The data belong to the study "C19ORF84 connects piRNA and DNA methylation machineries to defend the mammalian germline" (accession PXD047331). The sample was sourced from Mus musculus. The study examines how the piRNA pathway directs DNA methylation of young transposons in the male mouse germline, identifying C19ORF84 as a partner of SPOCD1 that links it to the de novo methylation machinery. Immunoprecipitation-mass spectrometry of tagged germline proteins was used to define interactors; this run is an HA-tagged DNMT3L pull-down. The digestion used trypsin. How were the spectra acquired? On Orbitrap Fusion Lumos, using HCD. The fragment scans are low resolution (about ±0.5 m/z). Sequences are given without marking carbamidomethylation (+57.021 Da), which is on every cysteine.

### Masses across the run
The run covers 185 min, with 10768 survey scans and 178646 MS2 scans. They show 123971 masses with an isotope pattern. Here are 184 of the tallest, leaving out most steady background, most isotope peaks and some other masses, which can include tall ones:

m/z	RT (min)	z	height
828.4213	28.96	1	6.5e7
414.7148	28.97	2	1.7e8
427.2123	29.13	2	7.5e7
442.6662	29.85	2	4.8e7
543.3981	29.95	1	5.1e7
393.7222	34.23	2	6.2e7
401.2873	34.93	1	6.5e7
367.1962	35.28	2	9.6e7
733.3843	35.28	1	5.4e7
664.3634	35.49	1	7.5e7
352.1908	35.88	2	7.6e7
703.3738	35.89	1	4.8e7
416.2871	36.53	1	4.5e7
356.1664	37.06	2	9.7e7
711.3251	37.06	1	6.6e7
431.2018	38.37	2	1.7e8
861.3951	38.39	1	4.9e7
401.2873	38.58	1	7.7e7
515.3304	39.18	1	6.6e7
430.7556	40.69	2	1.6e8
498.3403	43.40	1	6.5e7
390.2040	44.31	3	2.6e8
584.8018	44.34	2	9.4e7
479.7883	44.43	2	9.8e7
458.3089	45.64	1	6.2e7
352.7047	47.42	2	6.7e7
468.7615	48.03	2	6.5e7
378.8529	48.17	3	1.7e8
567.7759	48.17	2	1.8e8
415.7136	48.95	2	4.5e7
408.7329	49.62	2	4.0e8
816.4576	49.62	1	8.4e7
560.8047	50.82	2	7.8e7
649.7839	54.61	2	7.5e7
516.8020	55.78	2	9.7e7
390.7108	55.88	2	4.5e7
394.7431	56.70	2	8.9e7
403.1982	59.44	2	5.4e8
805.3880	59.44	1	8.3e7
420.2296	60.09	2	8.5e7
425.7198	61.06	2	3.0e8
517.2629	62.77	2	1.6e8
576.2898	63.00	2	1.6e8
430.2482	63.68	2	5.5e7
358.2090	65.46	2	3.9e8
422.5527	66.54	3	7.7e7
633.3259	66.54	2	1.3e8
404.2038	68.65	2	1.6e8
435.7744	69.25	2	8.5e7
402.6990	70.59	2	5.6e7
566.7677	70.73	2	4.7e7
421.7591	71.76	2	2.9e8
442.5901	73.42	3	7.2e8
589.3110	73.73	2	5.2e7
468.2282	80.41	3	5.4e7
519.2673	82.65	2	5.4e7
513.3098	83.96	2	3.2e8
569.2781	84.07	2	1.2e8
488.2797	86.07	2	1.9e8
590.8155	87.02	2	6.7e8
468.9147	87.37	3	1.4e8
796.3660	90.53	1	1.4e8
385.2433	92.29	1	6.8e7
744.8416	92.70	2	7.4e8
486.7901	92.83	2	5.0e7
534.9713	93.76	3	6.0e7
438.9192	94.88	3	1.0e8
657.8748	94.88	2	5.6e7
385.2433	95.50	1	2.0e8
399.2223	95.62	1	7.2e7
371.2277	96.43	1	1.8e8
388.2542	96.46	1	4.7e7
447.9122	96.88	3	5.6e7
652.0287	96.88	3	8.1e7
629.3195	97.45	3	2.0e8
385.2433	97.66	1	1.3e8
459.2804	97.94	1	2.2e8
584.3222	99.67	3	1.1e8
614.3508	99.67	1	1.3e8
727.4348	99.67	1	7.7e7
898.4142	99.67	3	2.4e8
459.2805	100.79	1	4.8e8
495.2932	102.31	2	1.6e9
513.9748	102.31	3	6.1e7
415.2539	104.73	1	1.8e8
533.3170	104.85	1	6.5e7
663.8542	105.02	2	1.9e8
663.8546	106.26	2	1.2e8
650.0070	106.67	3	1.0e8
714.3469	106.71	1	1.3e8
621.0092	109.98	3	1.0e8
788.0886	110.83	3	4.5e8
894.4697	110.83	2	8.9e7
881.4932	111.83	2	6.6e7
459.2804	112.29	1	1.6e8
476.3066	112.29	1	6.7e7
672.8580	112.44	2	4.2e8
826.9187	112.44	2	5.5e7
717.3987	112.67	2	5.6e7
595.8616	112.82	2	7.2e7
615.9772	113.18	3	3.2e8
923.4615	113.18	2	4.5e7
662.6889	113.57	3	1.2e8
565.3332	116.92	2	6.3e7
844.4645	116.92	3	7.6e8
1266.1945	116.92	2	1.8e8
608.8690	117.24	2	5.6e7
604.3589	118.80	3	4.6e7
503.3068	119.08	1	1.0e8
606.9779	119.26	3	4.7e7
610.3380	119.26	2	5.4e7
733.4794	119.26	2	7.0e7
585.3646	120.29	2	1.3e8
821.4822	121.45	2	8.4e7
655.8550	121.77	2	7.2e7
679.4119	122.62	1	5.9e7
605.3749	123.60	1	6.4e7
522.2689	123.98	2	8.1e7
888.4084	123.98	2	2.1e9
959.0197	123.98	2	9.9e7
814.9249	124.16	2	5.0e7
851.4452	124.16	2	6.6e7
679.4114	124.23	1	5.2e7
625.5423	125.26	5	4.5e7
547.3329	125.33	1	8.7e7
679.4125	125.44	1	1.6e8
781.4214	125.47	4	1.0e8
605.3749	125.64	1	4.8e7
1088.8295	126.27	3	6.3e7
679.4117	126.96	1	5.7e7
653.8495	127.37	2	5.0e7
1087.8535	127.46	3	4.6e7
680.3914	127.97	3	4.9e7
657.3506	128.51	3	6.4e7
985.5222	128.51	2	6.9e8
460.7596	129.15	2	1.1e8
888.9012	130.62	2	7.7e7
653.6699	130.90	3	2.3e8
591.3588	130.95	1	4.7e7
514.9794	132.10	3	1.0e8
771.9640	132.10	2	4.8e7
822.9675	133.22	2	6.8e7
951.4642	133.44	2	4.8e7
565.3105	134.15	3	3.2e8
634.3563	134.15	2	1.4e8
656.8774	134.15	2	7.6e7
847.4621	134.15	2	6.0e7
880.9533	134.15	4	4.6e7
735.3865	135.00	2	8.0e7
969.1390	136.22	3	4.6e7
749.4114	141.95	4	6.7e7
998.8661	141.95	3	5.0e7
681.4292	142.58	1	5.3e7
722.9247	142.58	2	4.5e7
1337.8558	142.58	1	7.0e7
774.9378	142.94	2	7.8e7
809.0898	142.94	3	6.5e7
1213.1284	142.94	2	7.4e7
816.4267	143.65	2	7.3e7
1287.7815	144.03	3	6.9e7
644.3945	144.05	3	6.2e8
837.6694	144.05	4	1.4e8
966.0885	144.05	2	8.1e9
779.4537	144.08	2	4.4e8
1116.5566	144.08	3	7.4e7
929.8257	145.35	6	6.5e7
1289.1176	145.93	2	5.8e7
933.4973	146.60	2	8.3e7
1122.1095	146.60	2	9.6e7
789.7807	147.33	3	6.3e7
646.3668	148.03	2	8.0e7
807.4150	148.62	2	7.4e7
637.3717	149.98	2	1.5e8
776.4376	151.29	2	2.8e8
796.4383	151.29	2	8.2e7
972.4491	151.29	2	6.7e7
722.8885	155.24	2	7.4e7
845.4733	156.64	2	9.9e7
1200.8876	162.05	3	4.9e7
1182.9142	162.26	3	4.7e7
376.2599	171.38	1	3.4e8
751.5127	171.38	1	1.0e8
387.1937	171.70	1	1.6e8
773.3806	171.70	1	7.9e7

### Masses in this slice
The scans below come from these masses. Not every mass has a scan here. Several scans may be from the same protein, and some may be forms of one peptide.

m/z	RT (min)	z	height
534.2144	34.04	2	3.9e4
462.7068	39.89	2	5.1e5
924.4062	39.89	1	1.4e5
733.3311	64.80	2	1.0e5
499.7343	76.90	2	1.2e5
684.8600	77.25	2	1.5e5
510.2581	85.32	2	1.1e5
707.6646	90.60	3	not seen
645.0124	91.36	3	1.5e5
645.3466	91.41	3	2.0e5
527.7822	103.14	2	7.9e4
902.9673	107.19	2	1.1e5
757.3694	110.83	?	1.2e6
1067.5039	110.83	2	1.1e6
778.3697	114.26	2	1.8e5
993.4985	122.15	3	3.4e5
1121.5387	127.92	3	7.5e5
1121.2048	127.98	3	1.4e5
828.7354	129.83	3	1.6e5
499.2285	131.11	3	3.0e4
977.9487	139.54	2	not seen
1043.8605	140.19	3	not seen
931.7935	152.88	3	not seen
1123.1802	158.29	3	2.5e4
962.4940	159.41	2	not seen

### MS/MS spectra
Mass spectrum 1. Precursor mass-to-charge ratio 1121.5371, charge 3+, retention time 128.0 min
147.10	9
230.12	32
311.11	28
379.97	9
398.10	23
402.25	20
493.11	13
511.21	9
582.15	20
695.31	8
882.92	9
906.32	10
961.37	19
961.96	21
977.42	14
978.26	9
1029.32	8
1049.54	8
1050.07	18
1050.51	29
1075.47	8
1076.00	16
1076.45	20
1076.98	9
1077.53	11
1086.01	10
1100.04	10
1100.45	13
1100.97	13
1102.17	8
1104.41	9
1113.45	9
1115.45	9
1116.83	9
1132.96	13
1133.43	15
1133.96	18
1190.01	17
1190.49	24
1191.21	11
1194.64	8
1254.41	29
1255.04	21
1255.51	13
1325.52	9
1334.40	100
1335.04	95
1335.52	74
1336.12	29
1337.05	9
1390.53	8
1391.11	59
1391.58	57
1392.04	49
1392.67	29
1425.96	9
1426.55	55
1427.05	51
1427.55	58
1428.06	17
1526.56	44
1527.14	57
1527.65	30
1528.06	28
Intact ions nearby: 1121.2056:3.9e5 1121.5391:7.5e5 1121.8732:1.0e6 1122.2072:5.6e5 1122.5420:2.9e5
Best candidate: YM(ox)SLAICELDN(deam)DRPGLGPGPLVAAACSDGAVR
Probability: 80%
Not ruled out: YM(ox)SLAICELDNDRPGLGPGPLVAAACSDGAVR picked at isotope +1 [5%]
Peak assignments for the first candidate: y26++ (1334.40); y27++ (1391.11); y30++ (1527.14); y28++ (1426.55); y25++ (1254.41); b2 (311.11); y24++ (1190.49); b3 (398.10); b17++ (961.96); y4 (402.25); y11 (1076.45); b5 (582.15); y20++ (961.37); y23++ (1133.96); y22++ (1076.00); y10 (977.42); y9 (906.32); y19++ (882.92); y10 isotope (978.26); b4 (511.21); b6 (695.31); b10-H2O (1194.64)

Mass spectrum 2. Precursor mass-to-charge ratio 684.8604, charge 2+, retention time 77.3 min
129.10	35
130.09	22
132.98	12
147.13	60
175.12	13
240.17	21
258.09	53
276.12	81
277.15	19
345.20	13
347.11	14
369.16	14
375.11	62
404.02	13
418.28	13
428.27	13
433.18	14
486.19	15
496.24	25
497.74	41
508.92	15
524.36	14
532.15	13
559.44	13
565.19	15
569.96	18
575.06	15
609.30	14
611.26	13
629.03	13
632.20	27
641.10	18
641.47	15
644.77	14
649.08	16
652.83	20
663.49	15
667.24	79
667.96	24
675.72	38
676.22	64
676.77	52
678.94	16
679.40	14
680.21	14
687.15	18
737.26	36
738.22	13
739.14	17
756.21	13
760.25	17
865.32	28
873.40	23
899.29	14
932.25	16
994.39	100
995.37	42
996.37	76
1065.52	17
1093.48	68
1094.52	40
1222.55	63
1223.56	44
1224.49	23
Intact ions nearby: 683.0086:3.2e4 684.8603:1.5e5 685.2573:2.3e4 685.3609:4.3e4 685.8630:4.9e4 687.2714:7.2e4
Best candidate: (pyro)-QRVELQQEVEK
Probability: 99%
Not ruled out: none found
Peak assignments: b8 (994.39); y2 (276.12); b9 (1093.48); precursor-H2O++ (676.22); b10 (1222.55); y3 (375.11); y1 (147.13); y2-H2O (258.09); precursor-NH3++ (676.77); b10 isotope (1223.56); b8 isotope (995.37); b8++ (497.74); b9 isotope (1094.52); b6 (737.26); y1-H2O (129.10); b7 (865.32); y5 (632.20); b4 (496.24); y7 (873.40); y6 (760.25); a9 (1065.52); y4-H2O (486.19); b5 (609.30); b6++ (369.16); b7++ (433.18); b6 isotope (738.22)

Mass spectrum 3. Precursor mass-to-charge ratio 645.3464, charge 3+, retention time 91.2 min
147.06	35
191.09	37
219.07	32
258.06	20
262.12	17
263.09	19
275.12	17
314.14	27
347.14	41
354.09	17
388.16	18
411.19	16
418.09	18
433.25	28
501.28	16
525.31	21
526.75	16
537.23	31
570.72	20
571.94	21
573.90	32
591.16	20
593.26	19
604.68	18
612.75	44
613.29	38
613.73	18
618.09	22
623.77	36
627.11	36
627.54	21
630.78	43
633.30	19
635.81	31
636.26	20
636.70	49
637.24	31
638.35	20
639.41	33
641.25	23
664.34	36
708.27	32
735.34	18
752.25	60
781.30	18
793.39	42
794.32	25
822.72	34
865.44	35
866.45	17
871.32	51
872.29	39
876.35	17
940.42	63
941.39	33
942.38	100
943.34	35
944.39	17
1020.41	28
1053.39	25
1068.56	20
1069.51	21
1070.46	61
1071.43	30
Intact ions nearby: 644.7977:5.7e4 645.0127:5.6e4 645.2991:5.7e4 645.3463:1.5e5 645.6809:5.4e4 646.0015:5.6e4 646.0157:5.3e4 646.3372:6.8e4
Best candidate: KGQPNLNLQM(ox)EYLLQK picked at isotope +1
Probability: 99%
Not ruled out: none found
Peak assignments: y7 (940.42); b7 (752.25); y6 (793.39); y5 (664.34); y1 (147.06); b8 (865.44); y7 isotope (941.39); b11++ (635.81); b8++ (433.25); b3 (314.14); y6 isotope (794.32); b5 (525.31); b10++ (570.72); y8 (1068.56); y2-NH3 (258.06); y9++ (591.16); b5++ (263.09); b7-NH3 (735.34); y3 (388.16); b8 isotope (866.45); y2 (275.12); b4 (411.19); y4 (501.28)

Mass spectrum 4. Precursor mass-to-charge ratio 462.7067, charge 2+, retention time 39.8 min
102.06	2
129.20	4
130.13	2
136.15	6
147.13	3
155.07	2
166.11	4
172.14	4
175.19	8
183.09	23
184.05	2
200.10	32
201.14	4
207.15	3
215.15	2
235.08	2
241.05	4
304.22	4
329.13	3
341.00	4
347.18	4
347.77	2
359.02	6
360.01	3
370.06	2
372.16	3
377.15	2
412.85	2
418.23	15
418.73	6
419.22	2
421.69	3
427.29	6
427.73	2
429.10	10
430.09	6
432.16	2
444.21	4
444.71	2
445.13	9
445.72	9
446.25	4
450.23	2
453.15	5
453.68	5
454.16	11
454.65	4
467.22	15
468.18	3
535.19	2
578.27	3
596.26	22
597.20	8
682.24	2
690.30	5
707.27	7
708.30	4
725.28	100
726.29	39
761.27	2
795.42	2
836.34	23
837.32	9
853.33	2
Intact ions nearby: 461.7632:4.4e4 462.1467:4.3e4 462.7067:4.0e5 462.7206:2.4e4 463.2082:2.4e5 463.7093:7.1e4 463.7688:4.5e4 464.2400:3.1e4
Best candidate: AQEEYER
Probability: 99%
Not ruled out: none found
Peak assignments: y5 (725.28); y5 isotope (726.29); b2 (200.10); b2-NH3 (183.09); y6-NH3 (836.34); y4 (596.26); y6-H2O++ (418.23); y3 (467.22); y6-NH3 isotope (837.32); y4 isotope (597.20); y1 (175.19); y5-H2O (707.27); imm. Y (136.15); y6++ (427.29); precursor-H2O++ (453.68); y2 (304.22); a2 (172.14); y4-H2O (578.27); b3 (329.13); y3 isotope (468.18); y6 (853.33)

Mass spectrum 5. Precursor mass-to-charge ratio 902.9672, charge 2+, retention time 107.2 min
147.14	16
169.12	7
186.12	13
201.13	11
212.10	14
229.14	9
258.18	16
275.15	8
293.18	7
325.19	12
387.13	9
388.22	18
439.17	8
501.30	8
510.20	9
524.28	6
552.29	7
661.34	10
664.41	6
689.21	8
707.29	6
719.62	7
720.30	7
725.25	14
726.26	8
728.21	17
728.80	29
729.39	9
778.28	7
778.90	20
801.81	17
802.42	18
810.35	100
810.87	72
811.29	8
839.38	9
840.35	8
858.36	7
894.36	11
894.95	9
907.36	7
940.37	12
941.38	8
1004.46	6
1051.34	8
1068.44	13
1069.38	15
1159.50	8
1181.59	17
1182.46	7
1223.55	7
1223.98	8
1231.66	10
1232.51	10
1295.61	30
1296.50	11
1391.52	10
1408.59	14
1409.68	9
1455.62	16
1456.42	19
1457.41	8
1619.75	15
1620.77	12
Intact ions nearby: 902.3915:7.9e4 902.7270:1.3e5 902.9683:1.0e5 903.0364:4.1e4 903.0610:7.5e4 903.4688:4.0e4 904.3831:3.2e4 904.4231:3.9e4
Best candidate: GQPNLNLQM(ox)EYLLQK
Probability: 99%
Not ruled out: none found
Peak assignments: y13++ (810.35); y10 (1295.61); y3 (388.22); y9 (1181.59); y1 (147.14); y2-NH3 (258.18); y13 (1619.75); y11 (1408.59); b2 (186.12); y8 (1068.44); y7 (940.37); y13 isotope (1620.77); y10 isotope (1296.50); b5 (510.20); y11 isotope (1409.68); precursor-NH3++ (894.95); y7 isotope (941.38); y2 (275.15); y4 (501.30); y8-NH3 (1051.34); b2-NH3 (169.12); b7-NH3 (720.30); y9 isotope (1182.46); y5 (664.41)

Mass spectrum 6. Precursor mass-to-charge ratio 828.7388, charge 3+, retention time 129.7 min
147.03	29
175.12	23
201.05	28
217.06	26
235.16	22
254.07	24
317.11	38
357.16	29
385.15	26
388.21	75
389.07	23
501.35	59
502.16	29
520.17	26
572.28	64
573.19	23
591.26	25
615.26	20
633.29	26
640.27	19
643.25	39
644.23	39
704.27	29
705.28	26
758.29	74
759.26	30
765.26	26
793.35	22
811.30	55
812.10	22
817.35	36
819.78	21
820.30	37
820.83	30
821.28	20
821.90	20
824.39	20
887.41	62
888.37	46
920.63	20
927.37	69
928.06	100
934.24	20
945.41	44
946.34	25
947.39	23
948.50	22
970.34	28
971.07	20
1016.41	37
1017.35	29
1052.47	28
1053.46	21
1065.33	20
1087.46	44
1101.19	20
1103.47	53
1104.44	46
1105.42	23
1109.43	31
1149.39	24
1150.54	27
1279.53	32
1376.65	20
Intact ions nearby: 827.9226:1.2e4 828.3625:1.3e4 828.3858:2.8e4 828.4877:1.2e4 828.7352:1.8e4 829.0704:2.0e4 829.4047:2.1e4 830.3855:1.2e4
Best candidate: LSAITM(ox)ALQYGSESEEDAALAAAR
Probability: 99%
Not ruled out: none found
Peak assignments: y4 (388.21); y8 (758.29); b9-H2O (927.37); y6 (572.28); y9 (887.41); y5 (501.35); y11 (1103.47); y11 isotope (1104.44); b9 (945.41); y7 (643.25); y3 (317.11); y10 (1016.41); b8 (817.35); y8 isotope (759.26); a4 (357.16); b7 (704.27); y10 isotope (1017.35); b2 (201.05); b4 (385.15); b6 (633.29); b9 isotope (946.34); b3-H2O (254.07); y4 isotope (389.07); y1 (175.12); y6 isotope (573.19); y14 (1376.65); b6-H2O (615.26)

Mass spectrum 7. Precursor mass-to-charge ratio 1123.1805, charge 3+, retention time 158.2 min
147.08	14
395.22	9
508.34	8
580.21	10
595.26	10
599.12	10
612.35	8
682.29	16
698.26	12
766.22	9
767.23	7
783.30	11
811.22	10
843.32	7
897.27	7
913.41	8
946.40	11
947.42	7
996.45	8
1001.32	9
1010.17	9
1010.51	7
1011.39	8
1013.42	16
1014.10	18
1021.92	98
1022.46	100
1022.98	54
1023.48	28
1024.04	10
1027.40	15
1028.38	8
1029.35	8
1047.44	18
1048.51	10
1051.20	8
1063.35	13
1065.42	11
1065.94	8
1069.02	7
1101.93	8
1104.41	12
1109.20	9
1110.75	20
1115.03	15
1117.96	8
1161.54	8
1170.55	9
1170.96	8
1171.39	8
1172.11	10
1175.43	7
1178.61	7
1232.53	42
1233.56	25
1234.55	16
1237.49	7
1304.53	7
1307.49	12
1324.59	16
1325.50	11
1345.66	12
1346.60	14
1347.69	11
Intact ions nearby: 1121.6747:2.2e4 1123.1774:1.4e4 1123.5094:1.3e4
Best candidate: CSANFWFNPLSPPEDCVLGQTYTSSLGYR picked at isotope +1
Probability: 99%
Not ruled out: none found
Peak assignments: y18++ (1022.46); y11 (1232.53); y11 isotope (1233.56); y9 (1047.44); y6 (682.29); b11 (1324.59); b8 (1027.40); y12 (1345.66); b11-NH3 (1307.49); y7 (783.30); b11 isotope (1325.50); y8 (946.40); y19++ (1065.42); b5 (580.21); y5 (595.26); y9 isotope (1048.51); b6 (766.22); y3 (395.22); y21++ (1170.55); b7 (913.41); b8 isotope (1028.38); y21-H2O++ (1161.54); y4 (508.34); y10 (1175.43); y8 isotope (947.42); b10 (1237.49)

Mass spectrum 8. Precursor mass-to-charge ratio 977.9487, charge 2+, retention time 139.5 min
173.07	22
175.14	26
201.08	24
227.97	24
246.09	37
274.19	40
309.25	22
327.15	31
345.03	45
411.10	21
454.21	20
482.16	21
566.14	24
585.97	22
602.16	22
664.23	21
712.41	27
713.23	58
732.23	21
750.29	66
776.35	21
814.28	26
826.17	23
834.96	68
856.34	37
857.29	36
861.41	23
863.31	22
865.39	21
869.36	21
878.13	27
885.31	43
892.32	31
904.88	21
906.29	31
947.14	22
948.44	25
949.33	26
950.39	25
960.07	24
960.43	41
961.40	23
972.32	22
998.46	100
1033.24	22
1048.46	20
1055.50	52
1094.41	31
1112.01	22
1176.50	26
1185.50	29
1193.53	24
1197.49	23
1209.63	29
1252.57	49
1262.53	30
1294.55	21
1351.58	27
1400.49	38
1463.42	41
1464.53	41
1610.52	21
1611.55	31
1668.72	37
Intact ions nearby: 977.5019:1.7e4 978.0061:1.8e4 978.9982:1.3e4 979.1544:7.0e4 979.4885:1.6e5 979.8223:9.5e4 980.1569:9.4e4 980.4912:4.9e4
Best candidate: SWAFSDTEAAM(ox)AFTYLK
Probability: 90%
Not ruled out: none found
Peak assignments: b3 (345.03); y8 (960.43); y13 (1463.42); y13 isotope (1464.53); b2 (274.19); a2 (246.09); b8-H2O (906.29); b3-H2O (327.15); y8 isotope (961.40); y13++ (732.23); y14 (1610.52); b10-H2O (1048.46)

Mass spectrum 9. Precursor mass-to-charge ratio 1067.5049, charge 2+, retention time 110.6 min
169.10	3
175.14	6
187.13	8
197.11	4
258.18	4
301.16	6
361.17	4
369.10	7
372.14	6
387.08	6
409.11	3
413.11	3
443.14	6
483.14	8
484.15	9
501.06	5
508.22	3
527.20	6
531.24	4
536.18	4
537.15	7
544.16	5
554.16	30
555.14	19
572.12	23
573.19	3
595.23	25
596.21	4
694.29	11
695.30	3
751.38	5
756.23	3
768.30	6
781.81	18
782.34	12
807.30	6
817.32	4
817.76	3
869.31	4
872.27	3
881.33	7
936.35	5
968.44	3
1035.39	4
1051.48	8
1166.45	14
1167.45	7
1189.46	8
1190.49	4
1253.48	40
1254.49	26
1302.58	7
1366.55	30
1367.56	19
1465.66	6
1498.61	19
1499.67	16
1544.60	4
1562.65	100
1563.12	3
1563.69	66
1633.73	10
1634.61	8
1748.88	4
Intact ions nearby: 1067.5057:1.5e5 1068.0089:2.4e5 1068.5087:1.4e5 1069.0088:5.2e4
Best candidate: EAGENAPVLSDDELVSM(ox)SVR
Probability: 98%
Not ruled out: none found
Peak assignments: y14 (1562.65); y11 (1253.48); y12 (1366.55); b6-H2O (554.16); y11 isotope (1254.49); y5 (595.23); b6 (572.12); y12 isotope (1367.56); y14++ (781.81); y10 (1166.45); y6 (694.29); y15 (1633.73); b5-NH3 (484.15); b5-H2O (483.14); y15 isotope (1634.61); y9 (1051.48); y10 isotope (1167.45); b9 (881.33); b4-H2O (369.10); y1 (175.14); y7 (807.30); b8 (768.30); y13 (1465.66); b4 (387.08); y8 (936.35); b5 (501.06); b8-NH3 (751.38); a6 (544.16); y3 (361.17); b3 (258.18); y15++ (817.32); y5 isotope (596.21); y14-H2O (1544.60); y4 (508.22); y6 isotope (695.30); b6 isotope (573.19); b10 (968.44)

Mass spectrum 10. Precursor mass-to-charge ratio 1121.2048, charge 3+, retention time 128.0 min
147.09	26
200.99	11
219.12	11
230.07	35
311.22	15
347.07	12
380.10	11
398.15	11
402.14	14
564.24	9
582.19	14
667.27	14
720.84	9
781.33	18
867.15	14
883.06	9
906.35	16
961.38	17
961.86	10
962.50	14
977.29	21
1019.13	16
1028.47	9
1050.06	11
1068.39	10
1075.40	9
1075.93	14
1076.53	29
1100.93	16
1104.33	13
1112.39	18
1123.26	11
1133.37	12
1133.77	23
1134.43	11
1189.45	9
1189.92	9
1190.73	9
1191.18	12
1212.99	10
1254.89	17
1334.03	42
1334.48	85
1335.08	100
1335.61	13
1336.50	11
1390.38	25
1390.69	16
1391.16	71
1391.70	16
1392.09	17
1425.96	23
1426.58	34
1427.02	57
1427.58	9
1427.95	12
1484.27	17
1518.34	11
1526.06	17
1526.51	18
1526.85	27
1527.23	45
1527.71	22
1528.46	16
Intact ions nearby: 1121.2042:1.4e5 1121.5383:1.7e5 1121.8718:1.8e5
Best candidate: YM(ox)SLAICELDNDRPGLGPGPLVAAACSDGAVR
Probability: 90%
Not ruled out: none found
Peak assignments: y26++ (1334.48); y27++ (1391.16); y28++ (1426.58); y11 (1076.53); y10 (977.29); y30++ (1526.51); y9 (906.35); b2 (311.22); y4 (402.14); b5 (582.19); y22++ (1075.93); y23++ (1133.37); b3 (398.15); b3-H2O (380.10); b17++ (961.86); y19++ (883.06); y24++ (1189.92); y15++ (720.84); b5-H2O (564.24)

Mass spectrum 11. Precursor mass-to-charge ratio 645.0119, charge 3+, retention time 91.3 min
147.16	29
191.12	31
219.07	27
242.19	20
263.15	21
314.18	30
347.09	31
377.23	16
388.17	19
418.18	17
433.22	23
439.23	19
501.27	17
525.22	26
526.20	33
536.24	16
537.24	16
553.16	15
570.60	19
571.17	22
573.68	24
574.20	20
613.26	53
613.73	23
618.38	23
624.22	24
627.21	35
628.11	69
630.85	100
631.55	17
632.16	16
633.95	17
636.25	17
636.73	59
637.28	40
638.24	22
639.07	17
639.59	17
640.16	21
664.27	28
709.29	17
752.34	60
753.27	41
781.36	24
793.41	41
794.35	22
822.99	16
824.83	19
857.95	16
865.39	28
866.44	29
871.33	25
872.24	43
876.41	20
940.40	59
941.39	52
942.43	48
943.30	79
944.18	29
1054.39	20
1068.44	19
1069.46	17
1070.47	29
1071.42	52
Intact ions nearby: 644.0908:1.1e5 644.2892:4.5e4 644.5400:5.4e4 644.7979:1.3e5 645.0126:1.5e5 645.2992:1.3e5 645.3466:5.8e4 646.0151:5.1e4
Compared with scan 5, this peptide measures about 128.09 Da heavier. The peaks in common include that scan's y1, y3, y4, y5, y7 and y8. Moved by the same mass: that scan's b2 to 314.18 (b3 here).
Best candidate: KGQPNLNLQM(ox)EYLLQK
Probability: 99%
Not ruled out: none found
Peak assignments: b7 (752.34); y7 (940.40); y6 (793.41); b3 (314.18); y1 (147.16); b8 (865.39); y5 (664.27); b5 (525.22); b8++ (433.22); y6 isotope (794.35); b5++ (263.15); b10++ (570.60); y8 (1068.44); y3 (388.17); y4 (501.27)

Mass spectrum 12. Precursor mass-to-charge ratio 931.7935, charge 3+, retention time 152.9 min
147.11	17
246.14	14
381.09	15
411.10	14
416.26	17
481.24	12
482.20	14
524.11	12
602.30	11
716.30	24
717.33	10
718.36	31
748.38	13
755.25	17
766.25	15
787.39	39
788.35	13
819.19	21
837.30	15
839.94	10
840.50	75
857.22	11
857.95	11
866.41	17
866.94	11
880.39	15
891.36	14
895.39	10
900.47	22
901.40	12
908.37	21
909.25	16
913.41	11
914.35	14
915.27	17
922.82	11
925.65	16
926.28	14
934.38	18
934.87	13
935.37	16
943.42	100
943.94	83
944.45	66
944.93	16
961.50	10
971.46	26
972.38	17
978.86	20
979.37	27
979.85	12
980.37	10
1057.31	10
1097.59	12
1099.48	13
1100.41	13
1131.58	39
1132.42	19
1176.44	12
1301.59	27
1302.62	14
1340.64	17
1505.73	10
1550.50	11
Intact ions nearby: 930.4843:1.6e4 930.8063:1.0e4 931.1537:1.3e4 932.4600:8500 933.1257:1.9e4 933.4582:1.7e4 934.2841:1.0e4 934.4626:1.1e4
Best candidate: SYCLLEAAPGPEGFGLCALANGEGLVK
Probability: 99%
Not ruled out: none found
Peak assignments: y19++ (943.42); y11 (1131.58); y8 (787.39); y13 (1301.59); y20++ (979.37); y10 (971.46); y7 (716.30); y9 (900.47); b8 (908.37); y11 isotope (1132.42); y19-H2O++ (934.38); y1 (147.11); y17++ (866.41); y4 (416.26); y10 isotope (972.38); b8 isotope (909.25); b7 (837.30); a8 (880.39); b6 (766.25); b3 (411.10); y2 (246.14); y13 isotope (1302.62); b6-H2O (748.38); y8 isotope (788.35); y9 isotope (901.40); b4 (524.11); y6 (602.30); y7 isotope (717.33); y18++ (895.39); y15 (1505.73)

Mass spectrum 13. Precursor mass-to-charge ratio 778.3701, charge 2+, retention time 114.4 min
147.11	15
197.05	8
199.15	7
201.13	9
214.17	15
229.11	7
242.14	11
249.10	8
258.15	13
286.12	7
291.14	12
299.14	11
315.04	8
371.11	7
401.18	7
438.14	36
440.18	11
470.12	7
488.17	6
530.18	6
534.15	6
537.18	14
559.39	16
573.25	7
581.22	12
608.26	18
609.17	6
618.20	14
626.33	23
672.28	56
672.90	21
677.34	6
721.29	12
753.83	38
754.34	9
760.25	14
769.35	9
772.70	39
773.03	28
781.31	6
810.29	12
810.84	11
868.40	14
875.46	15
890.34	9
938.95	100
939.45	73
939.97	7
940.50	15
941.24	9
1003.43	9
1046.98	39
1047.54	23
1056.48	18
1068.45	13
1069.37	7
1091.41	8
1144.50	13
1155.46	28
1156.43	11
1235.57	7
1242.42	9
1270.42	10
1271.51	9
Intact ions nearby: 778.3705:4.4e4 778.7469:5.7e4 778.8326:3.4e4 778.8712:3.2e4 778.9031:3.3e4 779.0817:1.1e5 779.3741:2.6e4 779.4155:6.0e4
Best candidate: GDLDSEAM(ox)IAVFGSK
Probability: 98%
Not ruled out: none found
Peak assignments: y9 (939.45); y4 (438.14); y11 (1155.46); y6 (608.26); y1 (147.11); y8 (868.40); y5 (537.18); y10 (1068.45); a3 (258.15); y3 (291.14); y7 (721.29); y11 isotope (1156.43); y12 (1270.42); y12 isotope (1271.51); precursor-H2O++ (769.35); b4 (401.18); y10 isotope (1069.37); b3 (286.12); b5-H2O (470.12); b5 (488.17); y6 isotope (609.17)

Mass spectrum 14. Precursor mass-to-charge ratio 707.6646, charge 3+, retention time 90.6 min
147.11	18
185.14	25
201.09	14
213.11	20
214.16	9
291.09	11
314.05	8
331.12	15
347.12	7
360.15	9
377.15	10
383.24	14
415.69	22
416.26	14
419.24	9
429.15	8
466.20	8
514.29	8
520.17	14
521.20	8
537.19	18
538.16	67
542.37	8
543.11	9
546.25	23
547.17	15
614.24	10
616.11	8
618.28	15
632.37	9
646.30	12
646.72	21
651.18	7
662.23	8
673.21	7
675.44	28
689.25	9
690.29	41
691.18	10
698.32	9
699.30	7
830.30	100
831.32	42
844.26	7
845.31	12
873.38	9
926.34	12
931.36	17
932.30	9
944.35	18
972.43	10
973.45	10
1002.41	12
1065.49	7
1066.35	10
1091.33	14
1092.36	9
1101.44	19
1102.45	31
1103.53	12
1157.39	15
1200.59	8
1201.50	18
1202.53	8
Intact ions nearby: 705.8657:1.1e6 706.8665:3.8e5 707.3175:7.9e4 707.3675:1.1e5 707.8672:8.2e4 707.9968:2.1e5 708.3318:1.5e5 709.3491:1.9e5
Best candidate: AEIHCFSVM(ox)VTPDASTPSR
Probability: 99%
Not ruled out: none found
Peak assignments: y8 (830.30); b9++ (546.25); y8++ (415.69); b11++ (646.72); b9-H2O++ (537.19); b8 (944.35); y9 (931.36); y5 (547.17); y6 (618.28); b9 (1091.33); b2 (201.09); b8-H2O (926.34); b7 (845.31); b9 isotope (1092.36); y9 isotope (932.30); y9++ (466.20); b3 (314.05); y13-H2O++ (673.21)

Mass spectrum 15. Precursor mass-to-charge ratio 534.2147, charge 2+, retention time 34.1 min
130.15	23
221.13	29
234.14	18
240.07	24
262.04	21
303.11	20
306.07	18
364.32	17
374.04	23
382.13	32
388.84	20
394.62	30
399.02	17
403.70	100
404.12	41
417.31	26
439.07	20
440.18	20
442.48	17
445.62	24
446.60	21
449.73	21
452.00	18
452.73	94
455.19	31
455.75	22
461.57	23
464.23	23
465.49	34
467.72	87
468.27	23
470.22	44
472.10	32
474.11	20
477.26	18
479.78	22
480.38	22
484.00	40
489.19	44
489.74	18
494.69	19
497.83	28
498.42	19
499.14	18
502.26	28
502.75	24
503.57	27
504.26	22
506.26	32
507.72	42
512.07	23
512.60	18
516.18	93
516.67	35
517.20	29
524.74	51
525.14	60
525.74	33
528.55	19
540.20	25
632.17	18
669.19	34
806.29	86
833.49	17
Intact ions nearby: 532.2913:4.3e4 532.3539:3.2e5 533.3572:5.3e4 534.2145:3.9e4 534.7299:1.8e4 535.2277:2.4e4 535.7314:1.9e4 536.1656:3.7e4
Best candidate: TCHESYDR
Probability: 90%
Not ruled out: none found
Peak assignments: y6++ (403.70); y6 (806.29); precursor-H2O++ (525.14); y7++ (484.00); y5 (669.19); y4 (540.20); b2 (262.04); a2 (234.14); b3 (399.02)

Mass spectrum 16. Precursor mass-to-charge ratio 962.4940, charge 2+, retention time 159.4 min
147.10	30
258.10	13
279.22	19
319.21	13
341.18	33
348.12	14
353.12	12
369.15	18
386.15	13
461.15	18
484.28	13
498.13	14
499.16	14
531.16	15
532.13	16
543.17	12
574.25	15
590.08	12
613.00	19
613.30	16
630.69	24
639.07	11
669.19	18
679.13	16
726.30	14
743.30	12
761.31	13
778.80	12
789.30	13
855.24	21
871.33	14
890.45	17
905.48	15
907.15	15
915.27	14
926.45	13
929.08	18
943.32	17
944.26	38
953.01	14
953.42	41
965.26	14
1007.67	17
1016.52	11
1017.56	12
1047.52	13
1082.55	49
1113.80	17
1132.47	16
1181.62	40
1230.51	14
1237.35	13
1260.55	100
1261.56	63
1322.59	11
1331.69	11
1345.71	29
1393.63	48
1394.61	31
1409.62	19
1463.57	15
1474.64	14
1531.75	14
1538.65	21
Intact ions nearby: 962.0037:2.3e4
Best candidate: QSGIEDLVNIEM(ox)FLTAK
Probability: 99%
Not ruled out: none found
Peak assignments: y9 (1082.55); precursor-H2O++ (953.42); y10 (1181.62); y1 (147.10); b12 (1345.71); y7 or y15++ (855.24); y13 (1538.65); y12 (1409.62); b4-NH3 (369.15); b6-NH3 (613.30); y6 or b7-NH3 (726.30); b5-NH3 (498.13); b13-H2O (1474.64); b4 (386.15); y3 (319.21); b7 (743.30)

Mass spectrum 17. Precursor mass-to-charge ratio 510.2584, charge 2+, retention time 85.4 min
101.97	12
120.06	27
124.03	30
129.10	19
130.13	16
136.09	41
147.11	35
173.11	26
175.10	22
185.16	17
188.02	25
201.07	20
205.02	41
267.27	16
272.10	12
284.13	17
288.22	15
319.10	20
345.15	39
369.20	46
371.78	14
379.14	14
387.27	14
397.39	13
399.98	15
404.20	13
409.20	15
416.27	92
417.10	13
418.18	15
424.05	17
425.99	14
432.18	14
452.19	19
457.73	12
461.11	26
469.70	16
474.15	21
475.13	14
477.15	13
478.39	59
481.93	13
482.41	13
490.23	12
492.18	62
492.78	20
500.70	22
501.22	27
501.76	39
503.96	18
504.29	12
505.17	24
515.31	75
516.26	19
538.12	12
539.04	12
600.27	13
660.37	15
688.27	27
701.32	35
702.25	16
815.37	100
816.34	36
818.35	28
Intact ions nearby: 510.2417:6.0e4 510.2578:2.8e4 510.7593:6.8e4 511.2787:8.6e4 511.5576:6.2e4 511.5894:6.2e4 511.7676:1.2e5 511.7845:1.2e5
Best candidate: GM(ox)NWVAGLR
Probability: 99%
Not ruled out: none found
Peak assignments: y7 (815.37); y4 (416.27); y5 (515.31); b2 (205.02); y3 (345.15); y7 isotope (816.34); y6 (701.32); precursor-H2O++ (501.22); b4 (505.17); y1 (175.10); b3 (319.10); y5 isotope (516.26); y6 isotope (702.25); y2 (288.22); y4 isotope (417.10); y8++ (481.93)

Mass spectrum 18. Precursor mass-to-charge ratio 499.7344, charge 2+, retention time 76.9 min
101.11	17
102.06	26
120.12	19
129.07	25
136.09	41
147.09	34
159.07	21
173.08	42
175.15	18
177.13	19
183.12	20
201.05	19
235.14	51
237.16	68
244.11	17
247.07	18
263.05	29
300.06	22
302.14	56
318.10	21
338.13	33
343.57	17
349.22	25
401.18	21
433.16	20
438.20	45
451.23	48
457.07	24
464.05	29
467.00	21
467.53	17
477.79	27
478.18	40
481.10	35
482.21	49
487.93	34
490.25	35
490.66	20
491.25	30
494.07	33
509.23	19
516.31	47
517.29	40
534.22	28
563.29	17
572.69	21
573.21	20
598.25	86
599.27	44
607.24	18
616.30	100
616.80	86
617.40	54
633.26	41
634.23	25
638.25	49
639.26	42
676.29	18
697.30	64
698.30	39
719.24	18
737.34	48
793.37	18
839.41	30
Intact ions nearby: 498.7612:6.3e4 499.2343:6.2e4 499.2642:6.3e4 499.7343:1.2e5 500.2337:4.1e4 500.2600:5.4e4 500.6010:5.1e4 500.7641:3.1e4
Best candidate: DGEVM(ox)LYR
Probability: 99%
Not ruled out: none found
Peak assignments: y4 (598.25); y5 (697.30); b3 (302.14); y3 (451.23); y4 isotope (599.27); b2 (173.08); imm. Y (136.09); y2 (338.13); y5++ (349.22); b4 (401.18); precursor-H2O++ (490.66); y3-H2O or y7-H2O++ (433.16); y1 (175.15)

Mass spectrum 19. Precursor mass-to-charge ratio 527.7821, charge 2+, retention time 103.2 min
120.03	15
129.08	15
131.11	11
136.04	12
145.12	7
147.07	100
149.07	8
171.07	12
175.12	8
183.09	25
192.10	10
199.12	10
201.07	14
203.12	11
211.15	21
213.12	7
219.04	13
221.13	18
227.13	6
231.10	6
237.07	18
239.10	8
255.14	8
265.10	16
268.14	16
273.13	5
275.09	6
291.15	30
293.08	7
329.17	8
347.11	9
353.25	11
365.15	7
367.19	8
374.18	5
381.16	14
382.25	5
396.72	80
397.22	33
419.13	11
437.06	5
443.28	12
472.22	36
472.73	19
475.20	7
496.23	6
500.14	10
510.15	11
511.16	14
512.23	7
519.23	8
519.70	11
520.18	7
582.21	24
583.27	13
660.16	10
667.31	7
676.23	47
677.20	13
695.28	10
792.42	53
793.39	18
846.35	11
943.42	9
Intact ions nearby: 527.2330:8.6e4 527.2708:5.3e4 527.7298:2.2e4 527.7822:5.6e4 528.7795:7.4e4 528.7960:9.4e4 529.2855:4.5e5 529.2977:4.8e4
Best candidate: no confident match

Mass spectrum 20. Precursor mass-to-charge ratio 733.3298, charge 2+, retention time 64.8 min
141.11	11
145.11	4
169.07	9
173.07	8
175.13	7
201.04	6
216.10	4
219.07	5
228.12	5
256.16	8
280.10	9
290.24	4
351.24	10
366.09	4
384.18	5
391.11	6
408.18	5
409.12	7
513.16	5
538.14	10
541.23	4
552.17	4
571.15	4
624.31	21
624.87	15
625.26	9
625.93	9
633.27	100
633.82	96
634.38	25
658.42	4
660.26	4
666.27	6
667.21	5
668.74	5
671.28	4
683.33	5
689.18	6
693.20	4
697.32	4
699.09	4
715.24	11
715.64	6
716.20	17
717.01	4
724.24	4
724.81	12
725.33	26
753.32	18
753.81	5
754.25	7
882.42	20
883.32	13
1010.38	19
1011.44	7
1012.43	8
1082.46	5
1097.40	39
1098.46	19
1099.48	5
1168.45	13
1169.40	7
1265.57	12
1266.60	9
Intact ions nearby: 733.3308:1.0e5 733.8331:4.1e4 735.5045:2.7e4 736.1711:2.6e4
Best candidate: EAPASQESQFTDR
Probability: 99%
Not ruled out: none found
Peak assignments: y11++ (633.27); y9 (1097.40); y11-H2O++ (624.31); y7 (882.42); y9 isotope (1098.46); y8 (1010.38); y6 (753.32); y7 isotope (883.32); y10 (1168.45); y11 (1265.57); y4 (538.14); b4-H2O (351.24); y11 isotope (1266.60); b3-H2O (280.10); a2 (173.07); y1 (175.13); y10 isotope (1169.40); y8 isotope (1011.44); b2 (201.04); y3 (391.11); y5 (666.27); y12++ (668.74); precursor-H2O++ (724.24)

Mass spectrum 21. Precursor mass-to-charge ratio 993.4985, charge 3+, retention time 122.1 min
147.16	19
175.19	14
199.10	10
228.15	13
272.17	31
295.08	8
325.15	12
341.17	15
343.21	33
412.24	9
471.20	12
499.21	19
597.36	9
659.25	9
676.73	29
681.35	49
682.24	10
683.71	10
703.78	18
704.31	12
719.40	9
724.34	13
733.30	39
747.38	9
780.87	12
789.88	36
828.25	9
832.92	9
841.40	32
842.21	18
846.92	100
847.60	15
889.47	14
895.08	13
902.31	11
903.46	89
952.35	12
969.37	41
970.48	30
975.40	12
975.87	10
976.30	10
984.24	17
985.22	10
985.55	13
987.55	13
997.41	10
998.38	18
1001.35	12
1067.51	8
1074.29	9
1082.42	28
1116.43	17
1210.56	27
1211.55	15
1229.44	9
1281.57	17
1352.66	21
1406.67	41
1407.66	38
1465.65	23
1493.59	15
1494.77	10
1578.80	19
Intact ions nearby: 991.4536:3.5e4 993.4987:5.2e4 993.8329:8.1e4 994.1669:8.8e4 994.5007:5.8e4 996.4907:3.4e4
Best candidate: VVSNVCEGGVDLQQSPVQLQCPLQAPR
Probability: 99%
Not ruled out: none found
Peak assignments: y6 (681.35); y8 (969.37); y12 (1406.67); y12 isotope (1407.66); y3 (343.21); y7 (841.40); y2 (272.17); y8 isotope (970.48); y9 (1082.42); y10 (1210.56); b5 (499.21); y7 isotope (842.21); y12++ (703.78); b11 (1116.43); y13 (1493.59); y6++ (341.17); y1 (175.19); precursor-H2O+++ (987.55); y3-H2O (325.15); y4 (471.20); b10 (1001.35); y8-NH3 (952.35); b9 (902.31); y6 isotope (682.24); b2 (199.10); y13 isotope (1494.77); b6 (659.25); b12 (1229.44); y13++ (747.38); b8-NH3 (828.25); y19++ (1067.51)

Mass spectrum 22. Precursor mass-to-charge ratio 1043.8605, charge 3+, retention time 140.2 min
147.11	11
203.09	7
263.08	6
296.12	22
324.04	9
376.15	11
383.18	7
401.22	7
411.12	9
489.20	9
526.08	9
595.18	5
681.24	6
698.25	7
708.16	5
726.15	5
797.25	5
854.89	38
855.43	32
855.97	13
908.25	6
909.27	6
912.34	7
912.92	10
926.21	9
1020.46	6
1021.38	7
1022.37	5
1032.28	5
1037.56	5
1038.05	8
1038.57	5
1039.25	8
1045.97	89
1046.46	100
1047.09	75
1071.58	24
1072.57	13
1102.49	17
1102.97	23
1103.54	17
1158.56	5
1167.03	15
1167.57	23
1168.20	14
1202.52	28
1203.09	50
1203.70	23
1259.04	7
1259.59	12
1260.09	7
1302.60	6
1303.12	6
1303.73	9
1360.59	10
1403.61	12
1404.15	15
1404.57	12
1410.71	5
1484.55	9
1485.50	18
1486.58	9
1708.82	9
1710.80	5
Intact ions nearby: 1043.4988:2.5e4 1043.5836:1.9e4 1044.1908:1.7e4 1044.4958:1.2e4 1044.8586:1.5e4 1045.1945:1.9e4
Best candidate: CYSDSLAEIPAVDPNSPNKPPLTFDIIR
Probability: 99%
Not ruled out: none found
Peak assignments: y19++ (1046.46); y22++ (1203.09); y15++ (854.89); y9 (1071.58); y21++ (1167.57); y20++ (1102.97); a2 (296.12); y27++ (1485.50); y26++ (1404.15); y9 isotope (1072.57); y23++ (1259.59); y25++ (1360.59); y16++ (912.92); b8 (926.21); b4 (526.08); b2 (324.04); b3 (411.12); y15 (1708.82); b9 (1039.25); a6 (698.25); y3 (401.22); y24++ (1302.60); b8-H2O (908.25); b6-H2O (708.16); b5-H2O (595.18); b7 (797.25); b6 (726.15); y12 (1410.71)

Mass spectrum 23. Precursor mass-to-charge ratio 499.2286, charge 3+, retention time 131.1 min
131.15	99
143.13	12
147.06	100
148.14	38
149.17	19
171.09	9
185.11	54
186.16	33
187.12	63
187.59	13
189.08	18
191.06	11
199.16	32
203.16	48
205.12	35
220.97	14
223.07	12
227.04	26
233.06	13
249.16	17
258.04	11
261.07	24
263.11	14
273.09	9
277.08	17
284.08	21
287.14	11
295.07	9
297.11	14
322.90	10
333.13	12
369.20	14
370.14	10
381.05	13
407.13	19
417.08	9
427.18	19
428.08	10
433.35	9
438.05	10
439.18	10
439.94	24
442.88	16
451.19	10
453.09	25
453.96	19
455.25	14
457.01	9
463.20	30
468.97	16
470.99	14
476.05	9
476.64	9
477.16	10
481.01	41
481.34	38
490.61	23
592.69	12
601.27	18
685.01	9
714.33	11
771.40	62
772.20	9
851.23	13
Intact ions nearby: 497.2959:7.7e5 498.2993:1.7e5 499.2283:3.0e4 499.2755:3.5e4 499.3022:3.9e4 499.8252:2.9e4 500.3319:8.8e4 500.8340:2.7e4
Best candidate: MEGSGSLGLEESGSR
Probability: 45%
Not ruled out: none of these [55%]
Peak assignments: b10++ (481.01); b2 (261.07); a2 (233.06)

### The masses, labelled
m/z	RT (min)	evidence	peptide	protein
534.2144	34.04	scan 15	TCHESYDR	Man1a2
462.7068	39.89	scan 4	AQEEYER	Ccdc59 (or a close relative)
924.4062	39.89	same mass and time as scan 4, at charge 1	AQEEYER	Ccdc59 (or a close relative)
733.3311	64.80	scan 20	EAPASQESQFTDR	Ccdc59
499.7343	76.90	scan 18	DGEVM(ox)LYR	Wdr6
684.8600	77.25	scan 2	(pyro)-QRVELQQEVEK	Mafk
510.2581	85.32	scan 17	GM(ox)NWVAGLR	Wdr6
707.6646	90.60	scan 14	AEIHCFSVM(ox)VTPDASTPSR	Wdr6
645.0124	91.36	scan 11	KGQPNLNLQM(ox)EYLLQK	Ccdc59
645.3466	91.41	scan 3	KGQPNLNLQM(ox)EYLLQK picked at isotope +1	Ccdc59
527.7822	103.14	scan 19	no label	-
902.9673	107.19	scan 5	GQPNLNLQM(ox)EYLLQK	Ccdc59
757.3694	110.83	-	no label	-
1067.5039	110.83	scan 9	EAGENAPVLSDDELVSM(ox)SVR	Mafk
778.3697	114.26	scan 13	GDLDSEAM(ox)IAVFGSK	Wdr6
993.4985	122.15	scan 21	VVSNVCEGGVDLQQSPVQLQCPLQAPR	Sorcs2
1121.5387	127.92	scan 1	YM(ox)SLAICELDN(deam)DRPGLGPGPLVAAACSDGAVR (uncertain)	Wdr6
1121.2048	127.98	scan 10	YM(ox)SLAICELDNDRPGLGPGPLVAAACSDGAVR	Wdr6
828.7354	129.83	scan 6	LSAITM(ox)ALQYGSESEEDAALAAAR	Pbrm1
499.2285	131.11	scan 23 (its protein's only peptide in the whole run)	MEGSGSLGLEESGSR (only a guess)	Ppp1r8, if the peptide is right (rests on one peptide)
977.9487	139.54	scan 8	SWAFSDTEAAM(ox)AFTYLK	Wdr6
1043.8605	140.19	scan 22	CYSDSLAEIPAVDPNSPNKPPLTFDIIR	Pbrm1
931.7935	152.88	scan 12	SYCLLEAAPGPEGFGLCALANGEGLVK	Wdr6
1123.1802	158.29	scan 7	CSANFWFNPLSPPEDCVLGQTYTSSLGYR picked at isotope +1	Sorcs2
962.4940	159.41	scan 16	QSGIEDLVNIEM(ox)FLTAK	Maea

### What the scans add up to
- Scans 1, 8, 10, 12, 13, 14, 17 and 18: 7 peptides of tRNA (34-2'-O)-methyltransferase regulator WDR6 (Wdr6, Q99ME2). These scans cover residues 76-90, 392-418, 612-620, 659-683, 809-827 and 862-893 of its 1125 residues.
- Scans 2 and 9: 2 peptides of Transcription factor MafK (Mafk, Q61827). These scans cover residues 16-35 and 82-92 of its 156 residues.
- Scans 3, 4, 5, 11 and 20: 4 peptides of Thyroid transcription factor 1-associated protein 26 (Ccdc59, Q8R2N0). These scans cover residues 76-88, 171-177 and 220-235 of its 240 residues. 1 of the peptides could also come from a close relative.
- Scans 6 and 22: 2 peptides of Protein polybromo-1 (Pbrm1, Q8BSQ9). These scans cover residues 342-365 and 799-826 of its 1634 residues.
- Scans 7 and 21: 2 peptides of VPS10 domain-containing receptor SorCS2 (Sorcs2, Q9EPR5). These scans cover residues 725-753 and 755-781 of its 1159 residues.